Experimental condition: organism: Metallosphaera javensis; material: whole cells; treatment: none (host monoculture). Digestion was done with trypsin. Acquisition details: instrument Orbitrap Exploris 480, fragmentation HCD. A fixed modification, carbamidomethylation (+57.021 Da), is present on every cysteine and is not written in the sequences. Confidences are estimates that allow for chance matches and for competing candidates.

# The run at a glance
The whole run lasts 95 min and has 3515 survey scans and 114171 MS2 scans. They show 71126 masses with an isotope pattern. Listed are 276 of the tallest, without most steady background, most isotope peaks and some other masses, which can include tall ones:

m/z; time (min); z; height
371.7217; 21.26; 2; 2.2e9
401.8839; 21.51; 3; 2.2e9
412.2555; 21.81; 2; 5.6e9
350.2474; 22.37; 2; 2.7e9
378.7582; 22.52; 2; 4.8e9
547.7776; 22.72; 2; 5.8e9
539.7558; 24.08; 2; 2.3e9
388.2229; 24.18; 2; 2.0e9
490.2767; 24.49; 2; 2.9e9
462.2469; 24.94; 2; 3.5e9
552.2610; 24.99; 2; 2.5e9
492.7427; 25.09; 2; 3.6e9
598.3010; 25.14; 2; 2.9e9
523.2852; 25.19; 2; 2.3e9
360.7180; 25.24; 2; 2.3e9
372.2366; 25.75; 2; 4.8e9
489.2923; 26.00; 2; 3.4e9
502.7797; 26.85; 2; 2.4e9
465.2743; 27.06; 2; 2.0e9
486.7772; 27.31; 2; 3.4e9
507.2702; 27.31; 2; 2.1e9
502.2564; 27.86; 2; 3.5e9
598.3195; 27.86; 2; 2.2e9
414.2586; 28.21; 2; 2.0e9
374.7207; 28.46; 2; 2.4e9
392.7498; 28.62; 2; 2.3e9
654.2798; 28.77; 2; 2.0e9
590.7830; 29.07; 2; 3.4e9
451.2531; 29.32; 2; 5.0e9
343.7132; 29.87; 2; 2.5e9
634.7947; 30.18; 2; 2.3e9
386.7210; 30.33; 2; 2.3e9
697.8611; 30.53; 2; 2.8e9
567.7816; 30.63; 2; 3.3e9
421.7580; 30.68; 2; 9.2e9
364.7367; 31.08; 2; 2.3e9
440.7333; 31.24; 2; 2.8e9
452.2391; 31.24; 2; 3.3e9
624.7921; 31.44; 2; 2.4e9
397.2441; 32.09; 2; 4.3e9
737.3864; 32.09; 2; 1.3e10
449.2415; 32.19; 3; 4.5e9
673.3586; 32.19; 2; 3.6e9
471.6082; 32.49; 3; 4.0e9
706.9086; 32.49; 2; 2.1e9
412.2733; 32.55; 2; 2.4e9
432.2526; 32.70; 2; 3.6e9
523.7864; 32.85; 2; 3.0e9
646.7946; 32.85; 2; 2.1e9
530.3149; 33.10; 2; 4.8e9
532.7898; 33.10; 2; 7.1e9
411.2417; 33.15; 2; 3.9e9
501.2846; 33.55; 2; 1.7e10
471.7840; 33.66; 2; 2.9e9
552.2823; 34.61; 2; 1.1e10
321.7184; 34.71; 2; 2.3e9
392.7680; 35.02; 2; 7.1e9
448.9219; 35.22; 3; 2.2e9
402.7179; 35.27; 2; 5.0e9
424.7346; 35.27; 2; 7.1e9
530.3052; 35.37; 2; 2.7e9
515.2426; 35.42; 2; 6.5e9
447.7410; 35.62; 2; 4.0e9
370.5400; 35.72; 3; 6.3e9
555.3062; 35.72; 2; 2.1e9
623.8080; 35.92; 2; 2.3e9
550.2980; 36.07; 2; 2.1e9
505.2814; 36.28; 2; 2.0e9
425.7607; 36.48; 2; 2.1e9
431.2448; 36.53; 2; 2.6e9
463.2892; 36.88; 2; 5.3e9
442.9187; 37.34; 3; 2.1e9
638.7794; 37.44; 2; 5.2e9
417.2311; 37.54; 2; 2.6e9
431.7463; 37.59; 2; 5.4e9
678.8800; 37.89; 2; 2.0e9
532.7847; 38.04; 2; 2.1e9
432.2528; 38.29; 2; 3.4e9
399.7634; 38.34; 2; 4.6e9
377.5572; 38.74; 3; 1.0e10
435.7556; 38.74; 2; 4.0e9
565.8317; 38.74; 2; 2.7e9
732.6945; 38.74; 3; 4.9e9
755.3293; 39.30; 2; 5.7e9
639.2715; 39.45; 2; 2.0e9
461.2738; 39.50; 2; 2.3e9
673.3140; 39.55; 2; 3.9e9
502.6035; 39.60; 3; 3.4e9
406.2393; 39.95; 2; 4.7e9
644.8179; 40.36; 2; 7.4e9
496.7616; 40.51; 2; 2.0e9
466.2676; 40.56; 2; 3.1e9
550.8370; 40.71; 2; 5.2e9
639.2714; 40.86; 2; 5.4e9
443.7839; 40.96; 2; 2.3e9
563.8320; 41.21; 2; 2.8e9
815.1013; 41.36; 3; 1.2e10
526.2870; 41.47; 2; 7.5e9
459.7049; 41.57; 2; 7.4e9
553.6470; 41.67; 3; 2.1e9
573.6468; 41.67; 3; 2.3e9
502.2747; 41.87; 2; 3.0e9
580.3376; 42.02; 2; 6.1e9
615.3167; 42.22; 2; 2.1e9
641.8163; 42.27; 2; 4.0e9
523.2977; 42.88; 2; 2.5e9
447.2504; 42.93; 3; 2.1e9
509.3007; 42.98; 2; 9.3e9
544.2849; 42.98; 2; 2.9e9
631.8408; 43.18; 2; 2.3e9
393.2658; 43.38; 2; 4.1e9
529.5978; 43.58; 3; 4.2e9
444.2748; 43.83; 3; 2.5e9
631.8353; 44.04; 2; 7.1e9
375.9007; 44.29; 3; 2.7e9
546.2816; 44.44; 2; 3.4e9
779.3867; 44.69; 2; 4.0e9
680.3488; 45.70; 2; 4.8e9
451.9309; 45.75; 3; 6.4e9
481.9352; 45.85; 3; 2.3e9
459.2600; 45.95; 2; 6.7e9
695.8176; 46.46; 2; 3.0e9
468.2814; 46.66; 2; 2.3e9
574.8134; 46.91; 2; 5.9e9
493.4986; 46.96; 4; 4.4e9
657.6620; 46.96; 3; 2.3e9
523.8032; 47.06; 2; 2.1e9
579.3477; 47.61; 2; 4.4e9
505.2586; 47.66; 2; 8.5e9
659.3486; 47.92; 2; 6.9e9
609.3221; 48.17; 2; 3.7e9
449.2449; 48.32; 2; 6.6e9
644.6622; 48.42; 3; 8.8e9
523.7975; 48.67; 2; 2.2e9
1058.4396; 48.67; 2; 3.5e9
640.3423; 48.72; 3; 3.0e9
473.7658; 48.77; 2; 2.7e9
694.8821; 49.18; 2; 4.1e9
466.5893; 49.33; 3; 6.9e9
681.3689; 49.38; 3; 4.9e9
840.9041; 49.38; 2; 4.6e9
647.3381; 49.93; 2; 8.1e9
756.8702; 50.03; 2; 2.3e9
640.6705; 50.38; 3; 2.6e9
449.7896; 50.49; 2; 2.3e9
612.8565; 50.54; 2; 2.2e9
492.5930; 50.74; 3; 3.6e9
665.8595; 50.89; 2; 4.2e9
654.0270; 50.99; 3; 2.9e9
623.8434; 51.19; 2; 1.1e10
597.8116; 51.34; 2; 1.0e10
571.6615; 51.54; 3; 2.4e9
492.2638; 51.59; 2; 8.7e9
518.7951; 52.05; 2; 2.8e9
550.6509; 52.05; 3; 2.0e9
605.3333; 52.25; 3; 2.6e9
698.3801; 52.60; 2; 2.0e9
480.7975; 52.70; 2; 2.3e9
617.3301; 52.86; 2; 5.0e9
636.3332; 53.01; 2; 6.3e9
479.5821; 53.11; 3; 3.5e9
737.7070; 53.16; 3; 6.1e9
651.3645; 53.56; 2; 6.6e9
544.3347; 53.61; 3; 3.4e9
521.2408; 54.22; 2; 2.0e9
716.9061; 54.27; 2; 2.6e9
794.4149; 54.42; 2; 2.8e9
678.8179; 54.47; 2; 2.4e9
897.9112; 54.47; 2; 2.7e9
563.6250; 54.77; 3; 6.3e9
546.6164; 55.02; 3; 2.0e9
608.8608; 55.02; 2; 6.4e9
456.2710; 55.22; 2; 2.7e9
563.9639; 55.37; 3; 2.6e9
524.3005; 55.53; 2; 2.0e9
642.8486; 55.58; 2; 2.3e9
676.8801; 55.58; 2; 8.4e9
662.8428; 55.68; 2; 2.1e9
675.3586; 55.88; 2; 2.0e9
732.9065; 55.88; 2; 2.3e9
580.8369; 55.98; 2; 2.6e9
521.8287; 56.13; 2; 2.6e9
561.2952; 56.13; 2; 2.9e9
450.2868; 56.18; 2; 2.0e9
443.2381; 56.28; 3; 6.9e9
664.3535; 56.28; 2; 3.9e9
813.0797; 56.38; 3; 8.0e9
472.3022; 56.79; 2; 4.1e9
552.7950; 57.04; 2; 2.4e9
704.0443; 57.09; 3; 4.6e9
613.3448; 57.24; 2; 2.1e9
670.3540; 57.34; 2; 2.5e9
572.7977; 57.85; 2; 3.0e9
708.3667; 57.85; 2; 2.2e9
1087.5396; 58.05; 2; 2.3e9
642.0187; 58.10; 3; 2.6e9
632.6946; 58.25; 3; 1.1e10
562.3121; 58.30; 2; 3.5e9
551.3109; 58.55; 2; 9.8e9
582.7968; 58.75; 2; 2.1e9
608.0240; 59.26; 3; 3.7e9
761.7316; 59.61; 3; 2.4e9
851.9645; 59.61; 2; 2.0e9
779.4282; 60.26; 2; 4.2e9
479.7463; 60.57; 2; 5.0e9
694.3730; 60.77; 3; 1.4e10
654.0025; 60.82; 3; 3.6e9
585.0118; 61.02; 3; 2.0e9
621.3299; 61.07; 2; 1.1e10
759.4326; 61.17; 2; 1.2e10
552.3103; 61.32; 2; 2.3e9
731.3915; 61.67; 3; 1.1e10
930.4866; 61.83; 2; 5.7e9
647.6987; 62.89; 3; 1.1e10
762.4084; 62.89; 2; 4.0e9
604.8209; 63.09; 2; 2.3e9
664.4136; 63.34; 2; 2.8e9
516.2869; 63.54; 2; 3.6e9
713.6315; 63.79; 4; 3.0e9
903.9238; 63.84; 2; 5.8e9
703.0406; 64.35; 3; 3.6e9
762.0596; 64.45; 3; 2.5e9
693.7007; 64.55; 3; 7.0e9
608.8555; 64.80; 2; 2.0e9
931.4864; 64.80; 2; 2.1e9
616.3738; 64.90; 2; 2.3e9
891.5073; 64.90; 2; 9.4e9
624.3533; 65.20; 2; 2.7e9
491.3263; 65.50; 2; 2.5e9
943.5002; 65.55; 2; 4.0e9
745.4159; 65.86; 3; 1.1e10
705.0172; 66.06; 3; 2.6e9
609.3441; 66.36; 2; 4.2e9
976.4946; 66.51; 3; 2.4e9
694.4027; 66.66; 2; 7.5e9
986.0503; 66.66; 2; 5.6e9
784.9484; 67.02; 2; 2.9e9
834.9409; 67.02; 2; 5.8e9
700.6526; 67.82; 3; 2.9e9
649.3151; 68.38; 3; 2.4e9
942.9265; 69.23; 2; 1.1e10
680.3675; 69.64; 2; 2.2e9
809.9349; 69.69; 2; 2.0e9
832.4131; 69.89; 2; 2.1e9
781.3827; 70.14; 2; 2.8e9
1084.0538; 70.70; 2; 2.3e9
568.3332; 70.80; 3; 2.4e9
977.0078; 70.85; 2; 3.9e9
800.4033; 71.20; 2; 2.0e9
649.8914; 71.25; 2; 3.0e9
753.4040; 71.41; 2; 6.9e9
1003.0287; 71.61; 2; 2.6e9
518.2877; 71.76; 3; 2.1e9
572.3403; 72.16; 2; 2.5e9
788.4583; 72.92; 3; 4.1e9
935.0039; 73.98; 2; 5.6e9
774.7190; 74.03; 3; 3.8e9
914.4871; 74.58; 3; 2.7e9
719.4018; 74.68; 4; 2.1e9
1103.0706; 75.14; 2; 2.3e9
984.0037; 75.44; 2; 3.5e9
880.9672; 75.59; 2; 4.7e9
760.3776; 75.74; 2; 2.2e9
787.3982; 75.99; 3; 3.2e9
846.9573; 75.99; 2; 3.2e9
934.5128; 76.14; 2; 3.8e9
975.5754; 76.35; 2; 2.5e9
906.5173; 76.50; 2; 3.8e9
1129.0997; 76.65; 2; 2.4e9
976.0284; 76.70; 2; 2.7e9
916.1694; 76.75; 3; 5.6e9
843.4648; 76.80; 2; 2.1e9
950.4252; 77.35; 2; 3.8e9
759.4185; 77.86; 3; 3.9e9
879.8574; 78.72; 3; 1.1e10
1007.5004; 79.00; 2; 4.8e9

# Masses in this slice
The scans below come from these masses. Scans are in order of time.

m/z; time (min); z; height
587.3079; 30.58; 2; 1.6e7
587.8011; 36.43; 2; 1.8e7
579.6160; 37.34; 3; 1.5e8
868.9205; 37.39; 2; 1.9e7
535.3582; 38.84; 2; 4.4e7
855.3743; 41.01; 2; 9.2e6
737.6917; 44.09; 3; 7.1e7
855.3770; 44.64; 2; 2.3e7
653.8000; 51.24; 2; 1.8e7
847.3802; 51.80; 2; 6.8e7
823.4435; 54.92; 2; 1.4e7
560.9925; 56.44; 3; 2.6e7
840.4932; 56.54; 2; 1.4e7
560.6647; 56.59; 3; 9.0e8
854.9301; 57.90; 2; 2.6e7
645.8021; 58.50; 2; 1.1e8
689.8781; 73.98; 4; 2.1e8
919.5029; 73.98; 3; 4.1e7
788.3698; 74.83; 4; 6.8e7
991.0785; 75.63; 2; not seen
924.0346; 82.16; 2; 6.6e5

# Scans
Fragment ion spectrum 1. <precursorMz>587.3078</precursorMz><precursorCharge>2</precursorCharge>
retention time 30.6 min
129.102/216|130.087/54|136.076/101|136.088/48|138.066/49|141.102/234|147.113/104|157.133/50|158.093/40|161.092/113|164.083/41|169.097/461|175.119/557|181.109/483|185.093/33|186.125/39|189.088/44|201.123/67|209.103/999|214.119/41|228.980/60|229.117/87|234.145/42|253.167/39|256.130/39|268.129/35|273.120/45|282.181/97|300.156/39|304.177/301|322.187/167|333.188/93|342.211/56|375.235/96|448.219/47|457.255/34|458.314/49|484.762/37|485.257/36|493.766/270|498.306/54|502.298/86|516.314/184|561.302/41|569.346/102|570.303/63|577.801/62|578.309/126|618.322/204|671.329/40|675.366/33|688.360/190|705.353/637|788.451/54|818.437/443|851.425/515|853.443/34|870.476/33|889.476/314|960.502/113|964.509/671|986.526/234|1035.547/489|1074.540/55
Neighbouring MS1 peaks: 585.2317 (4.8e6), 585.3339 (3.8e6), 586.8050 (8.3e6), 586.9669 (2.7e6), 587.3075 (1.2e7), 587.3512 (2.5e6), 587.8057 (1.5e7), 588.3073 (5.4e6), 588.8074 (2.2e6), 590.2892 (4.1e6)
Peak labels: 147.11 [y1], 234.15 [y2], 675.37 [y6], 788.45 [y7], 960.50 [y9], 1074.54 [y10], 214.12 [b2], 129.10 [y1-H2O], 130.09 [y1-NH3], 851.43 [b8-H2O], 186.13 [a2], 578.31 [precursor-H2O²⁺]
Peptide: VNGDLQEIASK
Probability: 75%
Other contenders: -

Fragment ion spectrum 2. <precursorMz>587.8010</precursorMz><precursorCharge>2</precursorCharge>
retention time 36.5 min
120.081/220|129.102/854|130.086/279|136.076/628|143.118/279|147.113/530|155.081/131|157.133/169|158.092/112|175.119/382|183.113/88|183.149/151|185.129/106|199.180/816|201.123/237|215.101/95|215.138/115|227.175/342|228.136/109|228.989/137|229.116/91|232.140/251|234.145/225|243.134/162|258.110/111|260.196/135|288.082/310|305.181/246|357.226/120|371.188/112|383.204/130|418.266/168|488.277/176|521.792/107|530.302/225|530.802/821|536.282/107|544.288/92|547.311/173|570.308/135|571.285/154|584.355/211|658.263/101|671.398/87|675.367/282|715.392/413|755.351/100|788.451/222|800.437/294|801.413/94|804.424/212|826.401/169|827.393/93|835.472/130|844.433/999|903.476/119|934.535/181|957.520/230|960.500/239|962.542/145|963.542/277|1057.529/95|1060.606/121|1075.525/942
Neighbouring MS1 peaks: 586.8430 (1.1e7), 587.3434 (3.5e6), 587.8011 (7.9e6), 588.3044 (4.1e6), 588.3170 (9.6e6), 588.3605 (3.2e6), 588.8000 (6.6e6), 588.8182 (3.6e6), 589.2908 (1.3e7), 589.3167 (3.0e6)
Peak labels: 147.11 [y1], 234.15 [y2], 305.18 [y3], 418.27 [y4], 547.31 [y5], 675.37 [y6], 788.45 [y7], 903.48 [y8], 960.50 [y9], 1075.53 [y10], 215.10 [b2], 129.10 [y1-H2O], 130.09 [y1-NH3], 288.08 [int N[+0.9840]GD]
Peptide: VN[+0.9840]GDLQEIASK
Probability: 99%
Other contenders: -

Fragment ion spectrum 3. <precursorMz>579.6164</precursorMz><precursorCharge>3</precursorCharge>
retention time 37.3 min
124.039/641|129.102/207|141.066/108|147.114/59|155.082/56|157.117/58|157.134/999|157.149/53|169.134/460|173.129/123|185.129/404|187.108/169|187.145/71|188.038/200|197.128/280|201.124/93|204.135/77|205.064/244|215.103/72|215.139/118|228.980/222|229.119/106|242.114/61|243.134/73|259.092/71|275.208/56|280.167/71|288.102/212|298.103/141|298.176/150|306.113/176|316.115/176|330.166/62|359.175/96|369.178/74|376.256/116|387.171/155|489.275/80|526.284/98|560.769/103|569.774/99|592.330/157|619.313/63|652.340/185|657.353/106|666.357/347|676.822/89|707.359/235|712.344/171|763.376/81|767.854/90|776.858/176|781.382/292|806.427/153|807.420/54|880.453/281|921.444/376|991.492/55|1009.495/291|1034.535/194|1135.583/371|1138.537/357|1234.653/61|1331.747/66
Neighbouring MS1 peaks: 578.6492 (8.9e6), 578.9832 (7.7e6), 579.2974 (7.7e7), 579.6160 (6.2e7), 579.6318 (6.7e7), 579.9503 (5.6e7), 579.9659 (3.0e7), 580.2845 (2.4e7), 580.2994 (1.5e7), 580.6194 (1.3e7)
Peak labels: 147.11 [y1], 204.14 [y2], 489.28 [y4], 652.34 [y5], 781.38 [y6], 880.45 [y7], 1009.50 [y8], 1138.54 [y9], 569.77 [y9²⁺], 619.31 [y10²⁺], 676.82 [y11²⁺], 712.34 [y12²⁺], 776.86 [y13²⁺], 185.13 [b2], 129.10 [y1-H2O], 187.11 [y2-NH3], 763.38 [y6-H2O], 991.49 [y8-H2O], 560.77 [y9-H2O²⁺], 767.85 [y13-H2O²⁺], 157.13 [a2], 298.10 [int EAD-H2O], 316.12 [int EAD]
Peptide: ALEADVEEVEYREGK
Probability: 99%
Other contenders: -
Looks chimeric with: GM[+15.9949]TVPVTLDVDTDTKK (3+), giving 205.06 [b2], 275.21 [y2], 306.11 [b3], 376.26 [y3], 592.33 [y5], 707.36 [y6], 806.43 [y7], 1034.54 [y9], 1135.58 [y10], 1234.65 [y11]

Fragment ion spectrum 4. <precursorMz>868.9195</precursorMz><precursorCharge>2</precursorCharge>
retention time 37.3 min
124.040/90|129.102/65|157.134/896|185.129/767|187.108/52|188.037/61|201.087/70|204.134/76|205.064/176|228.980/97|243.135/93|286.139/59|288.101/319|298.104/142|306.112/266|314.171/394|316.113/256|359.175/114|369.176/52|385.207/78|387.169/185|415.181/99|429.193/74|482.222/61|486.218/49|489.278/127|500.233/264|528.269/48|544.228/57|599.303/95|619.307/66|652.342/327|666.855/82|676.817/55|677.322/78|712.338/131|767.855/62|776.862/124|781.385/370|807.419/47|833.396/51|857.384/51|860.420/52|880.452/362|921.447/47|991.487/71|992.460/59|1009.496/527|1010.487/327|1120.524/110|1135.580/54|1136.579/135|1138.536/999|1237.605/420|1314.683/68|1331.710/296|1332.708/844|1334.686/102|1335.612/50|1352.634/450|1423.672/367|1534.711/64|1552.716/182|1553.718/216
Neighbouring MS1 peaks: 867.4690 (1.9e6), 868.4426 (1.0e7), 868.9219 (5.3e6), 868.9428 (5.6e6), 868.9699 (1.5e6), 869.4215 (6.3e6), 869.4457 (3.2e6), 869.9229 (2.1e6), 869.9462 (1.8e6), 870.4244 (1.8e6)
Same neutral mass as scan 3, in a different charge state and at about the same time. Recurring here: scan 3's y6, y7, y8, y9, y10²⁺, y11²⁺, y12²⁺ and y13²⁺.
Peak labels: 204.13 [y2], 489.28 [y4], 652.34 [y5], 781.39 [y6], 880.45 [y7], 1009.50 [y8], 1138.54 [y9], 1237.61 [y10], 619.31 [y10²⁺], 1352.63 [y11], 676.82 [y11²⁺], 1423.67 [y12], 712.34 [y12²⁺], 1552.72 [y13], 776.86 [y13²⁺], 833.40 [y14²⁺], 185.13 [b2], 314.17 [b3], 385.21 [b4], 500.23 [b5], 599.30 [b6], 857.38 [b8], 129.10 [y1-H2O], 187.11 [y2-NH3], 991.49 [y8-H2O], 992.46 [y8-NH3], 1120.52 [y9-H2O], 1335.61 [y11-NH3], 1534.71 [y13-H2O], 767.86 [y13-H2O²⁺], 482.22 [b5-H2O], 157.13 [a2], 201.09 [int EA], 243.14 [int LE], 286.14 [int ADV], 298.10 [int EAD-H2O], 316.11 [int EAD], 415.18 [int EADV], 677.32 [y11²⁺+i], 1553.72 [y13+i]
Peptide: ALEADVEEVEYREGK
Probability: 99%
Other contenders: -
Looks chimeric with: GM[+15.9949]TVPVTLDVDTDTKK (2+), giving 205.06 [b2], 306.11 [b3], 921.45 [y8], 1135.58 [y10], 1331.71 [y12]

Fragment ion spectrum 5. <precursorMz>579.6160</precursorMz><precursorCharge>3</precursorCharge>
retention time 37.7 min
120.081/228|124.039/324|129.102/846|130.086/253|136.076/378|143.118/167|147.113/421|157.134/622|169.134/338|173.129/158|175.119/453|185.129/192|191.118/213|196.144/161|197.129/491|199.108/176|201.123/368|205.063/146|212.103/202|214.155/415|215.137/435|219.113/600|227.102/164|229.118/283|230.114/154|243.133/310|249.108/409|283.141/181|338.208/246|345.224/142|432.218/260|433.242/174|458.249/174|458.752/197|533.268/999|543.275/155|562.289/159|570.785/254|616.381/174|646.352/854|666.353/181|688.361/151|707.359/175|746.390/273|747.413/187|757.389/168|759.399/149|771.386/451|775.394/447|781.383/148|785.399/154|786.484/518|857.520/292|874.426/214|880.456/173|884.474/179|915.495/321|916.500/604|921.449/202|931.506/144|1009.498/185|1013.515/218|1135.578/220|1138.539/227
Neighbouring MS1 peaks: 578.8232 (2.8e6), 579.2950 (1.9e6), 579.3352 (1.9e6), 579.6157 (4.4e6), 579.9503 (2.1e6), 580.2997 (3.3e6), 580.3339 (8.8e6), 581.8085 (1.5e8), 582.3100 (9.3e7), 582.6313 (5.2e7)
The same precursor as scan 3 and at about the same time. Recurring here: that scan's b2, y1, y6, y7, y8 and y9.
Peak labels: 147.11 [y1], 781.38 [y6], 880.46 [y7], 1009.50 [y8], 1138.54 [y9], 185.13 [b2], 129.10 [y1-H2O], 130.09 [y1-NH3], 432.22 [y7-NH3²⁺], 157.13 [a2], 136.08 [Y immonium]
Peptide: ALEADVEEVEYREGK
Probability: 90%
Other contenders: -
Looks chimeric with: GATAAGLTAAVVR (2+), giving 175.12 [y1], 230.11 [b3], 616.38 [y6], 786.48 [y8], 857.52 [y9]

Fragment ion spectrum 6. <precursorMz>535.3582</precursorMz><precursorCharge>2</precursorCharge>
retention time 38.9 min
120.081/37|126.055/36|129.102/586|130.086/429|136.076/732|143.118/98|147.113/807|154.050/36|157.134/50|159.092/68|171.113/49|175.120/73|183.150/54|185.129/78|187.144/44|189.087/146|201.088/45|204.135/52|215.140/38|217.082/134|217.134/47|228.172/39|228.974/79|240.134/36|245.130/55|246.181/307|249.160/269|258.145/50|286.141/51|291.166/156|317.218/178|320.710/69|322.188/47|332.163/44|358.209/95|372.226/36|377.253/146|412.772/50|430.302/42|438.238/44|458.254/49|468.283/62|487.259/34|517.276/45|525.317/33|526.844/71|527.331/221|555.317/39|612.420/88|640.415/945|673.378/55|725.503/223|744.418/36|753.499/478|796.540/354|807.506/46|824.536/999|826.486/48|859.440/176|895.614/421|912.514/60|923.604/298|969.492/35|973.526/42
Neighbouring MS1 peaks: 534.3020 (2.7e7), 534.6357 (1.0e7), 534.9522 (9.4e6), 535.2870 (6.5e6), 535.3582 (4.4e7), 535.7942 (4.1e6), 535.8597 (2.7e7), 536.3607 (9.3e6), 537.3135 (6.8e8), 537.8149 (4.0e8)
Peak labels: 147.11 [y1], 246.18 [y2], 317.22 [y3], 430.30 [y4], 527.33 [b4], 640.42 [b5], 320.71 [b5²⁺], 753.50 [b6], 377.25 [b6²⁺], 824.54 [b7], 412.77 [b7²⁺], 923.60 [b8], 129.10 [y1-H2O], 130.09 [y1-NH3], 228.17 [y2-H2O], 807.51 [b7-NH3], 612.42 [a5], 725.50 [a6], 796.54 [a7], 895.61 [a8], 526.84 [precursor-NH3²⁺], 143.12 [int AV-CO], 157.13 [int LA-CO], 171.11 [int AV], 185.13 [int LA], 240.13 [int KE-H2O], 258.15 [int KE]
Peptide: IKERILAVK
Probability: 70%
Other contenders: IKREILAVK (prob. 5%)
These differ by one swap of neighbours.

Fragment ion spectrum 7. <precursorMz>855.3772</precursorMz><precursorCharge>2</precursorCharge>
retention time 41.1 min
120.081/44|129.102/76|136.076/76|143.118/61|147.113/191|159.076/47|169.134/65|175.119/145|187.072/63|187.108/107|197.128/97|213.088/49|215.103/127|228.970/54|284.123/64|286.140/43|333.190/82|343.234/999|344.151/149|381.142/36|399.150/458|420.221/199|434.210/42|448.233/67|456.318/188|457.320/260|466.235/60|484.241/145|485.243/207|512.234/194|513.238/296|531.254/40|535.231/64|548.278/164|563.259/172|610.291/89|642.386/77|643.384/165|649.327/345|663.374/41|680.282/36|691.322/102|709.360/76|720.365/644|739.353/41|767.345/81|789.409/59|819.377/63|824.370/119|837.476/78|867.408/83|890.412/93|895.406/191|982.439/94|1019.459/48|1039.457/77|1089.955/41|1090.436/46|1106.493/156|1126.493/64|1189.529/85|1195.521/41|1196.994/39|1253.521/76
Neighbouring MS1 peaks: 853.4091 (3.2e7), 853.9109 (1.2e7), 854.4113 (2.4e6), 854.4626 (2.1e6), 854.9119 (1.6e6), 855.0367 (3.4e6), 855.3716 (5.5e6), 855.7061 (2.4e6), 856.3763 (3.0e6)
Peak labels: 175.12 [y1], 535.23 [y4], 691.32 [y6], 819.38 [y7], 890.41 [y8], 1019.46 [y9], 1106.49 [y10], 1253.52 [y11], 215.10 [b2], 344.15 [b3], 1189.53 [y11-CH4SO], 187.11 [a2]
Peptide: DVEIM[+15.9949]SEAQGVNMDR
Probability: 90%
Other contenders: -

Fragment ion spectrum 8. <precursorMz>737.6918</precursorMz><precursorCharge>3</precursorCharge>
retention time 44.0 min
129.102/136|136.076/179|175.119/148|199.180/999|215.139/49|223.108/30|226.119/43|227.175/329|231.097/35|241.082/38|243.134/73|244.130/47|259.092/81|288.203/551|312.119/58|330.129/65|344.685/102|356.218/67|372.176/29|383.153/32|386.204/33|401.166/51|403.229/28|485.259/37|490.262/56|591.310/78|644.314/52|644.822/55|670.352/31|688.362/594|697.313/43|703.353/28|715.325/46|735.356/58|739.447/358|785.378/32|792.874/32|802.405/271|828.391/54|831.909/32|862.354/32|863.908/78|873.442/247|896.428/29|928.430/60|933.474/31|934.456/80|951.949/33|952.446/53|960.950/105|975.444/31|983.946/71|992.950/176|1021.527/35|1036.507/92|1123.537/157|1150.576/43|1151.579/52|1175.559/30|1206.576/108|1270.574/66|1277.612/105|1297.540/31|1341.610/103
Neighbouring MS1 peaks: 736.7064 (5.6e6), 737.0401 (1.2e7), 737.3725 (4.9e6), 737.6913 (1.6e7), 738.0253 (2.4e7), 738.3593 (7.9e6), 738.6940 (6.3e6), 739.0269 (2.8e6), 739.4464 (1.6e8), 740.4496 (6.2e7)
Peak labels: 175.12 [y1], 288.20 [y2], 403.23 [y3], 490.26 [y4], 591.31 [y5], 688.36 [y6], 344.69 [y6²⁺], 802.41 [y7], 873.44 [y8], 1036.51 [y9], 1123.54 [y10], 227.18 [b2], 356.22 [b3], 485.26 [b4], 386.20 [y3-NH3], 670.35 [y6-H2O], 785.38 [y7-NH3], 952.45 [b18-H2O²⁺], 199.18 [a2], 215.14 [int IE-CO], 231.10 [int EE-CO], 241.08 [int EE-H2O], 243.13 [int IE], 259.09 [int EE], 312.12 [int EEA-H2O], 330.13 [int EEA], 372.18 [int IEE], 401.17 [int EEAA], 136.08 [Y immonium]
Peptide: LIEEAAEKAMSYANPTSDIR as its M+2 isotope
Probability: 90%
Other contenders: -

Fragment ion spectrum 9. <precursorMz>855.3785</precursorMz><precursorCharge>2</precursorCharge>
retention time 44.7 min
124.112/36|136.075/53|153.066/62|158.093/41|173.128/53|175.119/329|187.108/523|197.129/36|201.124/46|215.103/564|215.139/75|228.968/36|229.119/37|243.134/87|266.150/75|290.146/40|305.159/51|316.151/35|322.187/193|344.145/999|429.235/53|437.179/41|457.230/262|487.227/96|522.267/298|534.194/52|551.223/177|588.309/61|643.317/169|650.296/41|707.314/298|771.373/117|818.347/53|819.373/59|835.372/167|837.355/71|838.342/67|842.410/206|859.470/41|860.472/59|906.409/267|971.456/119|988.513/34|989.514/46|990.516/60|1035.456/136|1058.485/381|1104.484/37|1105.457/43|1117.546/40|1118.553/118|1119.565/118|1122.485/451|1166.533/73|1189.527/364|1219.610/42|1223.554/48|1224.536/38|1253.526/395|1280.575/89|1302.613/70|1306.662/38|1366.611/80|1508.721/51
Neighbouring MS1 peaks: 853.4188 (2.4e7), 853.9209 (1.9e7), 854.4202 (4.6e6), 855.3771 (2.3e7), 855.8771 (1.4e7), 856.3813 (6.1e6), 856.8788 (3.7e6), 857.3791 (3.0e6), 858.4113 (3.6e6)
Same precursor as scan 7, but 4 min later. A modification may sit on another residue here, which would move the fragments between the two sites. Recurring here: that scan's b2, b3, y1 and y11.
Peak labels: 175.12 [y1], 290.15 [y2], 437.18 [y3], 551.22 [y4], 650.30 [y5], 707.31 [y6], 835.37 [y7], 906.41 [y8], 1035.46 [y9], 1122.49 [y10], 1253.53 [y11], 1366.61 [y12], 215.10 [b2], 344.15 [b3], 457.23 [b4], 158.09 [y1-NH3], 487.23 [y4-CH4SO], 534.19 [y4-NH3], 643.32 [y6-CH4SO], 771.37 [y7-CH4SO], 818.35 [y7-NH3], 842.41 [y8-CH4SO], 971.46 [y9-CH4SO], 1058.49 [y10-CH4SO], 1104.48 [y10-H2O], 1105.46 [y10-NH3], 1189.53 [y11-CH4SO], 1302.61 [y12-CH4SO], 187.11 [a2], 316.15 [a3], 429.24 [a4], 201.12 [int VE-CO], 215.14 [int EI-CO], 229.12 [int VE], 243.13 [int EI]
Peptide: DVEIMSEAQGVNM[+15.9949]DR
Probability: 99%
Other contenders: -

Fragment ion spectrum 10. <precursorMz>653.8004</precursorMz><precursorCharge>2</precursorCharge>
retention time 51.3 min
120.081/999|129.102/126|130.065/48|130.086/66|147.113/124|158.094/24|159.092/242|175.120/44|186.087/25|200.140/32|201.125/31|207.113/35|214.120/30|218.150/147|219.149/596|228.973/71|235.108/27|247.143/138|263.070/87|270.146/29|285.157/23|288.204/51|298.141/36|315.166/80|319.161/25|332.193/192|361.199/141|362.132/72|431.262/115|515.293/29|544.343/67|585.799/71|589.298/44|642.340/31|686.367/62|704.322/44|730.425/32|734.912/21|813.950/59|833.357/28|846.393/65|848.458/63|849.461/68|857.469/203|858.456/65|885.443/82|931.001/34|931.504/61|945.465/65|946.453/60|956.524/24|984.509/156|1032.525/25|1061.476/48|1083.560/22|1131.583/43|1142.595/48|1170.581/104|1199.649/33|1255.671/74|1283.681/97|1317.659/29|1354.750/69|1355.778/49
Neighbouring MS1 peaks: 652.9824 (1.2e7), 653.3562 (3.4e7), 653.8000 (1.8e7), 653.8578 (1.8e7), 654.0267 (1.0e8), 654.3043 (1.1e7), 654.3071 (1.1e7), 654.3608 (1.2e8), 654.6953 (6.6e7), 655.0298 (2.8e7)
Peak labels: 175.12 [y1], 361.20 [y2], 589.30 [y4], 686.37 [y5], 846.39 [y6], 945.47 [y7], 263.07 [b2], 362.13 [b3], 158.09 [y1-NH3], 298.14 [b3-CH4SO], 159.09 [W immonium]
Peptide: M[+15.9949]DVVCPIDWR
Probability: 90%
Other contenders: -

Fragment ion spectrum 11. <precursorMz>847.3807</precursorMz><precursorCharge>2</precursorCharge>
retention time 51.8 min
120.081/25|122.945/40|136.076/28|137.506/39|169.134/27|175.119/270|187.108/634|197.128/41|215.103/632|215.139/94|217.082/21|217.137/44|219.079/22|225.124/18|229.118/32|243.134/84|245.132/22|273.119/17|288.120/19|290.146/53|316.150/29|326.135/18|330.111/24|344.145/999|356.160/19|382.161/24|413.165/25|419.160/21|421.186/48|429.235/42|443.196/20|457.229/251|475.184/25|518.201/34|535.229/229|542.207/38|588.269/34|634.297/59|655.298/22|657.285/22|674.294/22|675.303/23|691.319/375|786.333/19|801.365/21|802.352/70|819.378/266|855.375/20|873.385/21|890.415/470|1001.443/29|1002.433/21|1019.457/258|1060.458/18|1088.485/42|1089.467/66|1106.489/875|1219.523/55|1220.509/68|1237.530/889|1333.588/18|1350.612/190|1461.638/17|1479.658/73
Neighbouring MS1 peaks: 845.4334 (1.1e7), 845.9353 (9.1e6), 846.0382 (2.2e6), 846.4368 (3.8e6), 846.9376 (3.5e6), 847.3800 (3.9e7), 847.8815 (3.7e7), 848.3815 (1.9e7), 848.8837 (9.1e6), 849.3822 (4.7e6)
Compared with scan 7, this peptide measures about 15.99 Da lighter. Recurring here: scan 7's b3, y1, y4, y6, y7, y8, y9 and y10. Shifted by that mass: that scan's y11 to 1237.53.
Peak labels: 175.12 [y1], 290.15 [y2], 421.19 [y3], 535.23 [y4], 634.30 [y5], 691.32 [y6], 819.38 [y7], 890.42 [y8], 1019.46 [y9], 1106.49 [y10], 1237.53 [y11], 1350.61 [y12], 1479.66 [y13], 215.10 [b2], 344.15 [b3], 457.23 [b4], 588.27 [b5], 675.30 [b6], 1060.46 [b10], 273.12 [y2-NH3], 518.20 [y4-NH3], 674.29 [y6-NH3], 801.37 [y7-H2O], 802.35 [y7-NH3], 873.39 [y8-NH3], 1001.44 [y9-H2O], 1002.43 [y9-NH3], 1088.49 [y10-H2O], 1089.47 [y10-NH3], 1219.52 [y11-H2O], 1220.51 [y11-NH3], 1333.59 [y12-NH3], 1461.64 [y13-H2O], 326.14 [b3-H2O], 657.29 [b6-H2O], 786.33 [b7-H2O], 187.11 [a2], 316.15 [a3], 429.24 [a4], 215.14 [int EI-CO], 217.08 [int SE], 217.14 [int IM-CO], 219.08 [int MS], 225.12 [int EI-H2O], 229.12 [int VE], 243.13 [int EI], 245.13 [int IM], 288.12 [int SEA], 419.16 [int MSEA]
Peptide: DVEIMSEAQGVNMDR
Probability: 99%
Other contenders: -

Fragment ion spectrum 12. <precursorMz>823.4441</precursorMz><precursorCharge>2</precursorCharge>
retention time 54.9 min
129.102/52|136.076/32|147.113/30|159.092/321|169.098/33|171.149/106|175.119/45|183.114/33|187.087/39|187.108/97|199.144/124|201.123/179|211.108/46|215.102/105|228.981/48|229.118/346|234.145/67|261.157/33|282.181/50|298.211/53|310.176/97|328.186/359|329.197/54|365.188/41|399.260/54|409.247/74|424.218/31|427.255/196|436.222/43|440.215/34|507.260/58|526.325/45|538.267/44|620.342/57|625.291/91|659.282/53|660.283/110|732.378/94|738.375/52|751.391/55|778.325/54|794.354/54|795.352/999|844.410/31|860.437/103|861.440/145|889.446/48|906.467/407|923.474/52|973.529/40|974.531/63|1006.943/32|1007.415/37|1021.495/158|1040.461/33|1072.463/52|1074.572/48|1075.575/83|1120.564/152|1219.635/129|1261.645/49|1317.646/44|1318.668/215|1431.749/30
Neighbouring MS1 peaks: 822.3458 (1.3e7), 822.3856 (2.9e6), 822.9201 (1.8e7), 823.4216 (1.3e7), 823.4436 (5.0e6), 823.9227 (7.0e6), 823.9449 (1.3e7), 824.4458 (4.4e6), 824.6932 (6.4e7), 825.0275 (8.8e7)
Peak labels: 147.11 [y1], 261.16 [y2], 424.22 [y3], 538.27 [y4], 625.29 [y5], 738.38 [y6], 906.47 [y8], 1021.50 [y9], 1120.56 [y10], 1219.64 [y11], 229.12 [b2], 328.19 [b3], 427.26 [b4], 526.33 [b5], 129.10 [y1-H2O], 889.45 [y8-NH3], 211.11 [b2-H2O], 310.18 [b3-H2O], 409.25 [b4-H2O], 201.12 [a2], 399.26 [a4], 282.18 [int PAL], 298.21 [int VVV], 136.08 [Y immonium]
Peptide: EVVVVVDPALSNYNK
Probability: 99%
Other contenders: -

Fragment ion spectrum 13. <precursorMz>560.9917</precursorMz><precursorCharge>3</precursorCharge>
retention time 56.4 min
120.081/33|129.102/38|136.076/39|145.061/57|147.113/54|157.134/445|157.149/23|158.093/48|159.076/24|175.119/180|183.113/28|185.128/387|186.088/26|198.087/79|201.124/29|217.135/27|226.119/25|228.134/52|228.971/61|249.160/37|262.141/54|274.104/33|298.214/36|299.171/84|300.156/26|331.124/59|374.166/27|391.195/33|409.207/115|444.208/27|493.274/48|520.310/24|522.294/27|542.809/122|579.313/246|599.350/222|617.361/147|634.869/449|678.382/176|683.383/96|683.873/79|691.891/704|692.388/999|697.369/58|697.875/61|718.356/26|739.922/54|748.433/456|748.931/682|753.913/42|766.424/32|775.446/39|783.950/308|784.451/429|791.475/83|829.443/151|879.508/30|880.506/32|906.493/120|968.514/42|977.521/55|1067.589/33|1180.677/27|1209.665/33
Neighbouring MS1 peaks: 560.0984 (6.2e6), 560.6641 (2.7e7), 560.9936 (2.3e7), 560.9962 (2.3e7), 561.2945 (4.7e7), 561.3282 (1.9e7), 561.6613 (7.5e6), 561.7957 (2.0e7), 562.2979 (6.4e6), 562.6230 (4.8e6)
Peak labels: 175.12 [y1], 391.20 [y3], 617.36 [y5], 829.44 [y7], 493.27 [y8²⁺], 542.81 [y9²⁺], 599.35 [y10²⁺], 634.87 [y11²⁺], 692.39 [y12²⁺], 748.93 [y13²⁺], 784.45 [y14²⁺], 185.13 [b2], 298.21 [b3], 158.09 [y1-NH3], 374.17 [y3-NH3], 968.51 [y8-NH3], 1067.59 [y9-NH3], 1180.68 [y10-NH3], 683.38 [y12-H2O²⁺], 683.87 [y12-NH3²⁺], 739.92 [y13-H2O²⁺], 775.45 [y14-H2O²⁺], 157.13 [a2], 183.11 [int IS-H2O], 201.12 [int IS], 300.16 [int AIN[+0.9840]]
Peptide: LAIN[+0.9840]ALVRPDIISER
Probability: 98%
Other contenders: -

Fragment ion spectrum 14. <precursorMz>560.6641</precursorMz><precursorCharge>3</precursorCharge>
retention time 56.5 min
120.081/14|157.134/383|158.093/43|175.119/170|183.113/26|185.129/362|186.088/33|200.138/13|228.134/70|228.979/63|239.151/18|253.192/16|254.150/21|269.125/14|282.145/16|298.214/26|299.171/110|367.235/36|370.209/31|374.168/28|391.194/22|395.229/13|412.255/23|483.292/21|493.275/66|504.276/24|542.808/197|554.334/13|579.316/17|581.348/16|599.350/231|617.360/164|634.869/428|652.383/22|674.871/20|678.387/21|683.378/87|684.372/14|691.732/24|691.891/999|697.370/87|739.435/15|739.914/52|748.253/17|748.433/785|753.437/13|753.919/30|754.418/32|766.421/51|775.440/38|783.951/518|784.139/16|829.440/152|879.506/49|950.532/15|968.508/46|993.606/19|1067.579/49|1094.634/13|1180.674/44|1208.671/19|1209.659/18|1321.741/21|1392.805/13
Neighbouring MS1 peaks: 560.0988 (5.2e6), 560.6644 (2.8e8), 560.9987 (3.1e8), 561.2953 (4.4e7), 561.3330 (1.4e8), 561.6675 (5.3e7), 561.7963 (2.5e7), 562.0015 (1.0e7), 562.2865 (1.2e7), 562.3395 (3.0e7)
Relative to scan 13, this peptide measures about 0.98 Da lighter. The peaks in common include scan 13's y1, y3, y5, y7, y8²⁺, y9²⁺, y10²⁺ and y11²⁺. Shifted by that mass, divided by the ion's charge: scan 13's y12²⁺ to 691.89, y13²⁺ to 748.43, y14²⁺ to 783.95.
Peak labels: 175.12 [y1], 391.19 [y3], 504.28 [y4], 617.36 [y5], 829.44 [y7], 493.28 [y8²⁺], 542.81 [y9²⁺], 599.35 [y10²⁺], 634.87 [y11²⁺], 691.89 [y12²⁺], 748.43 [y13²⁺], 783.95 [y14²⁺], 185.13 [b2], 298.21 [b3], 412.26 [b4], 483.29 [b5], 753.44 [b14²⁺], 158.09 [y1-NH3], 374.17 [y3-NH3], 968.51 [y8-NH3], 1067.58 [y9-NH3], 1180.67 [y10-NH3], 683.38 [y12-NH3²⁺], 739.44 [y13-H2O²⁺], 739.91 [y13-NH3²⁺], 775.44 [y14-NH3²⁺], 395.23 [b4-NH3], 157.13 [a2], 186.09 [int NA], 200.14 [int IN-CO], 228.13 [int IN], 299.17 [int AIN], 370.21 [int AINA]
Peptide: LAINALVRPDIISER
Probability: 99%
Other contenders: -

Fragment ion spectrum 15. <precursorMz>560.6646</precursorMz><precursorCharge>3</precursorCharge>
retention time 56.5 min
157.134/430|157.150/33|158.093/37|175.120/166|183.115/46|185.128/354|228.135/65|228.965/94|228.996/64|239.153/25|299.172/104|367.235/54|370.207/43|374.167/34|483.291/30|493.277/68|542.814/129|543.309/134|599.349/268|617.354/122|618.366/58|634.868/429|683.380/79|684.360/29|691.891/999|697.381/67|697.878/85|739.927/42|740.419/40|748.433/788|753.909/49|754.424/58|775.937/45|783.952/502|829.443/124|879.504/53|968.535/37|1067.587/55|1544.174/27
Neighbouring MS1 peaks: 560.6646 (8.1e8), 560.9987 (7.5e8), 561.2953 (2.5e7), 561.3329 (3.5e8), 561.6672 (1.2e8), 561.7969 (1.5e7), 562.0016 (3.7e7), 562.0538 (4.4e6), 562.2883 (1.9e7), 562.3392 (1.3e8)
Same precursor as scan 14 and at about the same time. Shared peaks include that scan's y7, y8²⁺, y9²⁺, y10²⁺, y11²⁺, y12²⁺, y13²⁺ and y14²⁺.
Peak labels: 175.12 [y1], 617.35 [y5], 829.44 [y7], 493.28 [y8²⁺], 542.81 [y9²⁺], 599.35 [y10²⁺], 634.87 [y11²⁺], 691.89 [y12²⁺], 748.43 [y13²⁺], 783.95 [y14²⁺], 185.13 [b2], 483.29 [b5], 158.09 [y1-NH3], 374.17 [y3-NH3], 1067.59 [y9-NH3], 683.38 [y12-NH3²⁺], 739.93 [y13-NH3²⁺], 157.13 [a2], 228.14 [int IN], 299.17 [int AIN], 370.21 [int AINA]
Peptide: LAINALVRPDIISER
Probability: 99%
Other contenders: -

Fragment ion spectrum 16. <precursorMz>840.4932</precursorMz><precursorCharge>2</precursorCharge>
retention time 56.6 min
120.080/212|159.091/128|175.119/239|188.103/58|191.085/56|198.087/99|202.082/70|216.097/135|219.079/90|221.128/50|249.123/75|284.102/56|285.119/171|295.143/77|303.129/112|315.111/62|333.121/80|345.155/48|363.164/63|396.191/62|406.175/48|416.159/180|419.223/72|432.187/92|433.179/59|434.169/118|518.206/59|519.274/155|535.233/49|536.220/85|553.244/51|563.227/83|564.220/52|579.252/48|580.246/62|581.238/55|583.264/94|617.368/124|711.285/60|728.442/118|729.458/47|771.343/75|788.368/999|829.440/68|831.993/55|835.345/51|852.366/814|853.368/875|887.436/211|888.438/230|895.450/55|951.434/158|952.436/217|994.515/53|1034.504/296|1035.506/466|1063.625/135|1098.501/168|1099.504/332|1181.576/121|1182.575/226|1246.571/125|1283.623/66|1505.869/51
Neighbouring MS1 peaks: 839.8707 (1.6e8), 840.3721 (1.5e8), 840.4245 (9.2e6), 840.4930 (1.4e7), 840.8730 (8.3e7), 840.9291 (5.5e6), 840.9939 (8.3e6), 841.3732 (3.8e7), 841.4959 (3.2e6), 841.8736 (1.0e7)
Peak labels: 175.12 [y1], 829.44 [y7], 1063.63 [b10], 1505.87 [b14]
Peptide: LAINALVRPDIISER
Probability: 60%
Other contenders: -
Looks chimeric with: MSNTFFVPGDM[+15.9949]NFR (2+), giving 219.08 [b2], 333.12 [b3], 434.17 [b4], 581.24 [b5], 583.26 [y4], 852.37 [y7], 951.43 [y8], 1098.50 [y9]

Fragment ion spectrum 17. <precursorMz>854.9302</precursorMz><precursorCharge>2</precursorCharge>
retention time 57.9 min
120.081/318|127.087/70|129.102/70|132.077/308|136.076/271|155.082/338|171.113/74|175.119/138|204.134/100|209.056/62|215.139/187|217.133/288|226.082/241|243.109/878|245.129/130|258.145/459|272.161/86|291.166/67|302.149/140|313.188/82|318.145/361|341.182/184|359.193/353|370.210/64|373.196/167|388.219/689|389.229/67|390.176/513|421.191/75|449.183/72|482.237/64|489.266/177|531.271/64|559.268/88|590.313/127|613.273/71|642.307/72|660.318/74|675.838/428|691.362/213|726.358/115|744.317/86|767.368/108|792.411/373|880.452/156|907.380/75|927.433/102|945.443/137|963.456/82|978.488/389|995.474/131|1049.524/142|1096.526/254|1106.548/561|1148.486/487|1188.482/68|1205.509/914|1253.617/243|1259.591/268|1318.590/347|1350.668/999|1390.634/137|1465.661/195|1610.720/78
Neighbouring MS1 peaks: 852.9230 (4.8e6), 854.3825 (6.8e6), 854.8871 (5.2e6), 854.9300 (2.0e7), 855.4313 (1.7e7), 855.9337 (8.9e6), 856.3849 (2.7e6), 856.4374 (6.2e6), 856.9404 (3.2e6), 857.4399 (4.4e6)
Peak labels: 204.13 [y2], 291.17 [y3], 388.22 [y4], 489.27 [y5], 590.31 [y6], 691.36 [y7], 792.41 [y8], 978.49 [y9], 1049.52 [y10], 1106.55 [y11], 1253.62 [y12], 1350.67 [y13], 675.84 [y13²⁺], 726.36 [y14²⁺], 258.15 [b3], 359.19 [b4], 129.10 [y1-H2O], 370.21 [y4-H2O], 341.18 [b4-H2O], 171.11 [int GL], 215.14 [int LT], 217.13 [int PF-CO], 245.13 [int PF], 272.16 [int GLT], 302.15 [int PFG], 559.27 [int PFGAW], 660.32 [int PFGAWT], 120.08 [F immonium]
Peptide: SGLTPFGAWTTTTPSGK
Probability: 99%
Other contenders: -

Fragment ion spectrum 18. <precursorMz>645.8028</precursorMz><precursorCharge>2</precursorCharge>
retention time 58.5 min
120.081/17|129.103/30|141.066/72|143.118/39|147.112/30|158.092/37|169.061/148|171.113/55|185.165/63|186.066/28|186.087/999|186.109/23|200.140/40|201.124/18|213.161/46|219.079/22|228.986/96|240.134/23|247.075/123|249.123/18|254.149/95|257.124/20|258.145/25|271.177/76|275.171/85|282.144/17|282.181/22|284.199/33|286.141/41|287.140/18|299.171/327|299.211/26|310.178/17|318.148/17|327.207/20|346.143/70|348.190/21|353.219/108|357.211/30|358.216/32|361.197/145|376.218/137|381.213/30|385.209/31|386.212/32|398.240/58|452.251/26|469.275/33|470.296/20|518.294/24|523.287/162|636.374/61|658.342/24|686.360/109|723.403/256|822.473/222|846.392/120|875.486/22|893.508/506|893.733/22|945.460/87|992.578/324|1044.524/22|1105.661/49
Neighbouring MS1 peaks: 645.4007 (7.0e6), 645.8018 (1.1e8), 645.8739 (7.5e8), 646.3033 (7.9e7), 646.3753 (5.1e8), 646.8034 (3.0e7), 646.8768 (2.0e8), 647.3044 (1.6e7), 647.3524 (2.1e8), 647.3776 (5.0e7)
Relative to scan 10, this peptide measures about 16.00 Da lighter. Recurring here: scan 10's y2, y5, y6 and y7. Shifted by that mass: scan 10's b2 to 247.08, b3 to 346.14.
Peak labels: 361.20 [y2], 686.36 [y5], 846.39 [y6], 945.46 [y7], 1044.52 [y8], 247.08 [b2], 346.14 [b3], 158.09 [y1-NH3], 219.08 [a2], 318.15 [a3]
Peptide: MDVVCPIDWR
Probability: 85%
Other contenders: -

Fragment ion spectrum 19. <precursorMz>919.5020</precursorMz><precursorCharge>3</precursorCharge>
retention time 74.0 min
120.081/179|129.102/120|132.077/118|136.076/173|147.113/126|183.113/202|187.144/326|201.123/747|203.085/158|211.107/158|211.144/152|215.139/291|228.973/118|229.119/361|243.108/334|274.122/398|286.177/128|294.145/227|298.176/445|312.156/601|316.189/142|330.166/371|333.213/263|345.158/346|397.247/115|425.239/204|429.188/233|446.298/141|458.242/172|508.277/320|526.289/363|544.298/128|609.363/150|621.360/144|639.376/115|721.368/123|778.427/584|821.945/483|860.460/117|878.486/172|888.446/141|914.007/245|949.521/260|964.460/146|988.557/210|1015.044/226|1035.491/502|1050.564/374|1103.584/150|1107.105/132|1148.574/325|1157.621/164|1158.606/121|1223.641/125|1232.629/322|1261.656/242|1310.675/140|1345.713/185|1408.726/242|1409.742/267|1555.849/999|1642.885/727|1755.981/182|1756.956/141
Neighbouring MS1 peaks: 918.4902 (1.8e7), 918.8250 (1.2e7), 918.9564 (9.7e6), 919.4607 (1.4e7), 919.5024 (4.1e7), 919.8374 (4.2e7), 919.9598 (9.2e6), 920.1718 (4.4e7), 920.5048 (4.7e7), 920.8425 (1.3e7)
Peak labels: 147.11 [y1], 333.21 [y3], 446.30 [y4], 609.36 [y5], 860.46 [y7], 988.56 [y8], 1103.58 [y9], 1232.63 [y10], 1345.71 [y11], 1555.85 [y13], 778.43 [y13²⁺], 1642.89 [y14], 821.95 [y14²⁺], 1755.98 [y15], 878.49 [y15²⁺], 914.01 [y16²⁺], 949.52 [y17²⁺], 1015.04 [y18²⁺], 1050.56 [y19²⁺], 1107.11 [y20²⁺], 1157.62 [y21²⁺], 229.12 [b2], 330.17 [b3], 544.30 [b5], 129.10 [y1-H2O], 316.19 [y3-NH3], 215.14 [y4-NH3²⁺], 211.11 [b2-H2O], 312.16 [b3-H2O], 425.24 [b4-H2O], 526.29 [b5-H2O], 639.38 [b6-H2O], 201.12 [a2], 203.09 [int AM], 211.14 [int PL], 274.12 [int AMA], 286.18 [int TIA], 298.18 [int ISP], 345.16 [int AMAA], 136.08 [Y immonium]
Peptide: EVTLTIAMAAISPLIEDKNHYISVK
Probability: 99%
Other contenders: -
Looks chimeric with: NQWFLIAQDSMSLAGR (2+), giving 243.11 [b2], 429.19 [b3], 721.37 [y7], 1035.49 [y10], 1148.57 [y11], 1261.66 [y12], 1408.73 [y13]

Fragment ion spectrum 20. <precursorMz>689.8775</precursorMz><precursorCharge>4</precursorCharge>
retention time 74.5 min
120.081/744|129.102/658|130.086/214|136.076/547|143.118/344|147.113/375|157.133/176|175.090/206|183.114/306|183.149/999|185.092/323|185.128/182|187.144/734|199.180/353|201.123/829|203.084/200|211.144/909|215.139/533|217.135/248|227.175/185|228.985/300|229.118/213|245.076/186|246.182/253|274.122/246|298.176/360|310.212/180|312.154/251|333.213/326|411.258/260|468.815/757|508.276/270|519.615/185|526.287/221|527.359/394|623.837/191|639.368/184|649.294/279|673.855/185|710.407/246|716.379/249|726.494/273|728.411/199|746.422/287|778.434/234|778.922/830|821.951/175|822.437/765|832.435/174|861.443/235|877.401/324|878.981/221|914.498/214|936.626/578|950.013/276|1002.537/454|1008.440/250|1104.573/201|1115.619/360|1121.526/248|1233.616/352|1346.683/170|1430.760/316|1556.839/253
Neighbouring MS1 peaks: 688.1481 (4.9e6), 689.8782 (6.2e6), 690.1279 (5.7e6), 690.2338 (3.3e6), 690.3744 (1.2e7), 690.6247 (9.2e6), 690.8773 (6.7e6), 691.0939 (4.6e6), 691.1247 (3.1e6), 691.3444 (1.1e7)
The same neutral mass as scan 19, in a different charge state and at about the same time. Recurring here: that scan's b2, y1, y3, y13²⁺ and y14²⁺.
Peak labels: 147.11 [y1], 246.18 [y2], 333.21 [y3], 746.42 [y6], 778.43 [y13²⁺], 821.95 [y14²⁺], 229.12 [b2], 728.41 [b7], 129.10 [y1-H2O], 130.09 [y1-NH3], 215.14 [y4-NH3²⁺], 312.15 [b3-H2O], 526.29 [b5-H2O], 639.37 [b6-H2O], 710.41 [b7-H2O], 201.12 [a2], 274.12 [int AMA], 298.18 [int ISP], 411.26 [int ISPL], 136.08 [Y immonium]
Peptide: EVTLTIAMAAISPLIEDKNHYISVK
Probability: 90%
Other contenders: -

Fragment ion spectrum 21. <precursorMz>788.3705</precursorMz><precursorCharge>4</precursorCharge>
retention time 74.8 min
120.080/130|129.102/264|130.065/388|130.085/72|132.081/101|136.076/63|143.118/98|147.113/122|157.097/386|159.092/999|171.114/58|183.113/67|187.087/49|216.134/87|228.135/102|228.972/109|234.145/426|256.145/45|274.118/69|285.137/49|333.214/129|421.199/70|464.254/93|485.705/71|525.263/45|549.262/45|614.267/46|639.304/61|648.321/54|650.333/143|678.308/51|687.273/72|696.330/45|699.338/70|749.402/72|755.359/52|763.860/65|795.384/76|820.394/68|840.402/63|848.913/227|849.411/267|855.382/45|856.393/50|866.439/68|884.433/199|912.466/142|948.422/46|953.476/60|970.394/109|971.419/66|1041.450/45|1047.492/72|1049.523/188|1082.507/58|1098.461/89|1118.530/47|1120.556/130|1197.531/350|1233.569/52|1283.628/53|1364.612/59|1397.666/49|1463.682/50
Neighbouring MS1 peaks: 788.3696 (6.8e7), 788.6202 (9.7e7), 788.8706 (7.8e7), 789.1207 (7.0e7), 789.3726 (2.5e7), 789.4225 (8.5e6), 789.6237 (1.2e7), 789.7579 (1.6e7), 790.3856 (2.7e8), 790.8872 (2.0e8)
Peak labels: 147.11 [y1], 234.15 [y2], 333.21 [y3], 464.25 [y4], 650.33 [y5], 749.40 [y6], 912.47 [y7], 1049.52 [y8], 525.26 [y8²⁺], 1120.56 [y9], 1283.63 [y10], 1397.67 [y11], 699.34 [y11²⁺], 763.86 [y12²⁺], 820.39 [y13²⁺], 848.91 [y14²⁺], 884.43 [y15²⁺], 157.10 [b2], 228.14 [b3], 648.32 [b6], 795.38 [b7], 866.44 [b8], 953.48 [b9], 1082.51 [b10], 1197.53 [b11], 130.09 [y1-NH3], 216.13 [y2-H2O], 840.40 [y14-NH3²⁺], 129.10 [a2], 143.12 [int GL-CO], 171.11 [int GL], 285.14 [int HF], 421.20 [int PWH], 639.30 [int PWHFA], 120.08 [F immonium], 136.08 [Y immonium], 159.09 [W immonium], 849.41 [y14²⁺+i]
Peptide: VGAPWHFASEDWAGLENYAHYVWMVSK
Probability: 99%
Other contenders: -

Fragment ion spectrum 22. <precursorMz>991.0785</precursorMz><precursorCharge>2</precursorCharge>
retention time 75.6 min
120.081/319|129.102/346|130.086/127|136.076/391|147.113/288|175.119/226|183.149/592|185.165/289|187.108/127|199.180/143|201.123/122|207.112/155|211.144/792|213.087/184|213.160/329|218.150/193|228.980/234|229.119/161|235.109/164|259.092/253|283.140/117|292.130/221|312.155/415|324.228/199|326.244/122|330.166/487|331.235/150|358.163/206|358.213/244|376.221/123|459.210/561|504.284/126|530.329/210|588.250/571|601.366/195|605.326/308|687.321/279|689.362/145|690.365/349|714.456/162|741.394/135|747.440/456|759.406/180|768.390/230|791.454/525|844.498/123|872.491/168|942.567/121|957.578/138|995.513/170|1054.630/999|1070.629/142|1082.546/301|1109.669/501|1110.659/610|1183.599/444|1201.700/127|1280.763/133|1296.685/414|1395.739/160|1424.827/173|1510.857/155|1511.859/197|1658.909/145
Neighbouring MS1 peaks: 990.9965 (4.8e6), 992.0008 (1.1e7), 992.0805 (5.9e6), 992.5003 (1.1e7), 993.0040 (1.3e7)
Peak labels: 147.11 [y1], 218.15 [y2], 331.24 [y3], 530.33 [y5], 601.37 [y6], 714.46 [y7], 1109.67 [y11], 1510.86 [y16], 211.14 [b2], 324.23 [b3], 759.41 [b8], 872.49 [b9], 129.10 [y1-H2O], 130.09 [y1-NH3], 201.12 [y2-NH3], 741.39 [b8-H2O], 183.15 [a2], 844.50 [a9], 283.14 [int PAN], 292.13 [int FSG], 358.21 [int PIF], 120.08 [F immonium], 1511.86 [y16+i]
Peptide: LPIFSGSGLPANILAAQIAK
Probability: 99%
Other contenders: -

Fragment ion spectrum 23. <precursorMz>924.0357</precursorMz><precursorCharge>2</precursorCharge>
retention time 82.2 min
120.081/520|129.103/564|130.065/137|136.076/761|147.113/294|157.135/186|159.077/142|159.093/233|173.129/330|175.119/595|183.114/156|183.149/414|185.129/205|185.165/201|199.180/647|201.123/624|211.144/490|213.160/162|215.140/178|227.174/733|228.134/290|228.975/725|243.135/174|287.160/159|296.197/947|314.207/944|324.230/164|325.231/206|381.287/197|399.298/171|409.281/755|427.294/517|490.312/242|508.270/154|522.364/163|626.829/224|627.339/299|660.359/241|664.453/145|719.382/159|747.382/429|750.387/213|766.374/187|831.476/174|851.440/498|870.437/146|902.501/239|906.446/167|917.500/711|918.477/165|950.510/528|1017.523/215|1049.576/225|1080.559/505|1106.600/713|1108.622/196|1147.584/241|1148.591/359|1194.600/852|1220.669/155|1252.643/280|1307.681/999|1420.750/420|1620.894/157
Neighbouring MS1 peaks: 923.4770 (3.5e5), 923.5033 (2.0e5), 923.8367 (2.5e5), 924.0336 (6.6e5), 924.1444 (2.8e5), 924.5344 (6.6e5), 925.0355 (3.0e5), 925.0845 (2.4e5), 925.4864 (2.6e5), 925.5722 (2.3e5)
Peak labels: 147.11 [y1], 660.36 [y6], 747.38 [y7], 917.50 [y9], 1080.56 [y10], 1194.60 [y11], 1307.68 [y12], 1420.75 [y13], 1620.89 [y15], 227.17 [b2], 314.21 [b3], 427.29 [b4], 129.10 [y1-H2O], 296.20 [b3-H2O], 409.28 [b4-H2O], 522.36 [b5-H2O], 199.18 [a2], 399.30 [a4], 173.13 [int LS-CO], 183.11 [int LS-H2O], 185.17 [int IV-CO], 201.12 [int LS], 213.16 [int IV], 228.13 [int IN], 136.08 [Y immonium]
Peptide: LLSLIINYGLSGEDIVK
Probability: 90%
Other contenders: -

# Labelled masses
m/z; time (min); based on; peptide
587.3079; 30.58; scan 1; VNGDLQEIASK (uncertain)
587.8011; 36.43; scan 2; VN[+0.9840]GDLQEIASK
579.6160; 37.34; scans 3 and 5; ALEADVEEVEYREGK
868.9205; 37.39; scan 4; ALEADVEEVEYREGK
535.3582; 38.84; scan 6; IKERILAVK (uncertain)
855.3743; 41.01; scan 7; DVEIM[+15.9949]SEAQGVNMDR
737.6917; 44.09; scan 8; LIEEAAEKAMSYANPTSDIR as its M+2 isotope
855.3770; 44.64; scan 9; DVEIMSEAQGVNM[+15.9949]DR
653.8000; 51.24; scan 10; M[+15.9949]DVVCPIDWR
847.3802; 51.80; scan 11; DVEIMSEAQGVNMDR
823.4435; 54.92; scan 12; EVVVVVDPALSNYNK
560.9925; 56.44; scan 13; LAIN[+0.9840]ALVRPDIISER
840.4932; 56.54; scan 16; LAINALVRPDIISER (uncertain)
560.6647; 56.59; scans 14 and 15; LAINALVRPDIISER
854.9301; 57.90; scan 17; SGLTPFGAWTTTTPSGK
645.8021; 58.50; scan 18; MDVVCPIDWR
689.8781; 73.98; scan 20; EVTLTIAMAAISPLIEDKNHYISVK
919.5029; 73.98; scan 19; EVTLTIAMAAISPLIEDKNHYISVK
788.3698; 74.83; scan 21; VGAPWHFASEDWAGLENYAHYVWMVSK
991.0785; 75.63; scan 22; LPIFSGSGLPANILAAQIAK
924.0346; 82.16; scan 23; LLSLIINYGLSGEDIVK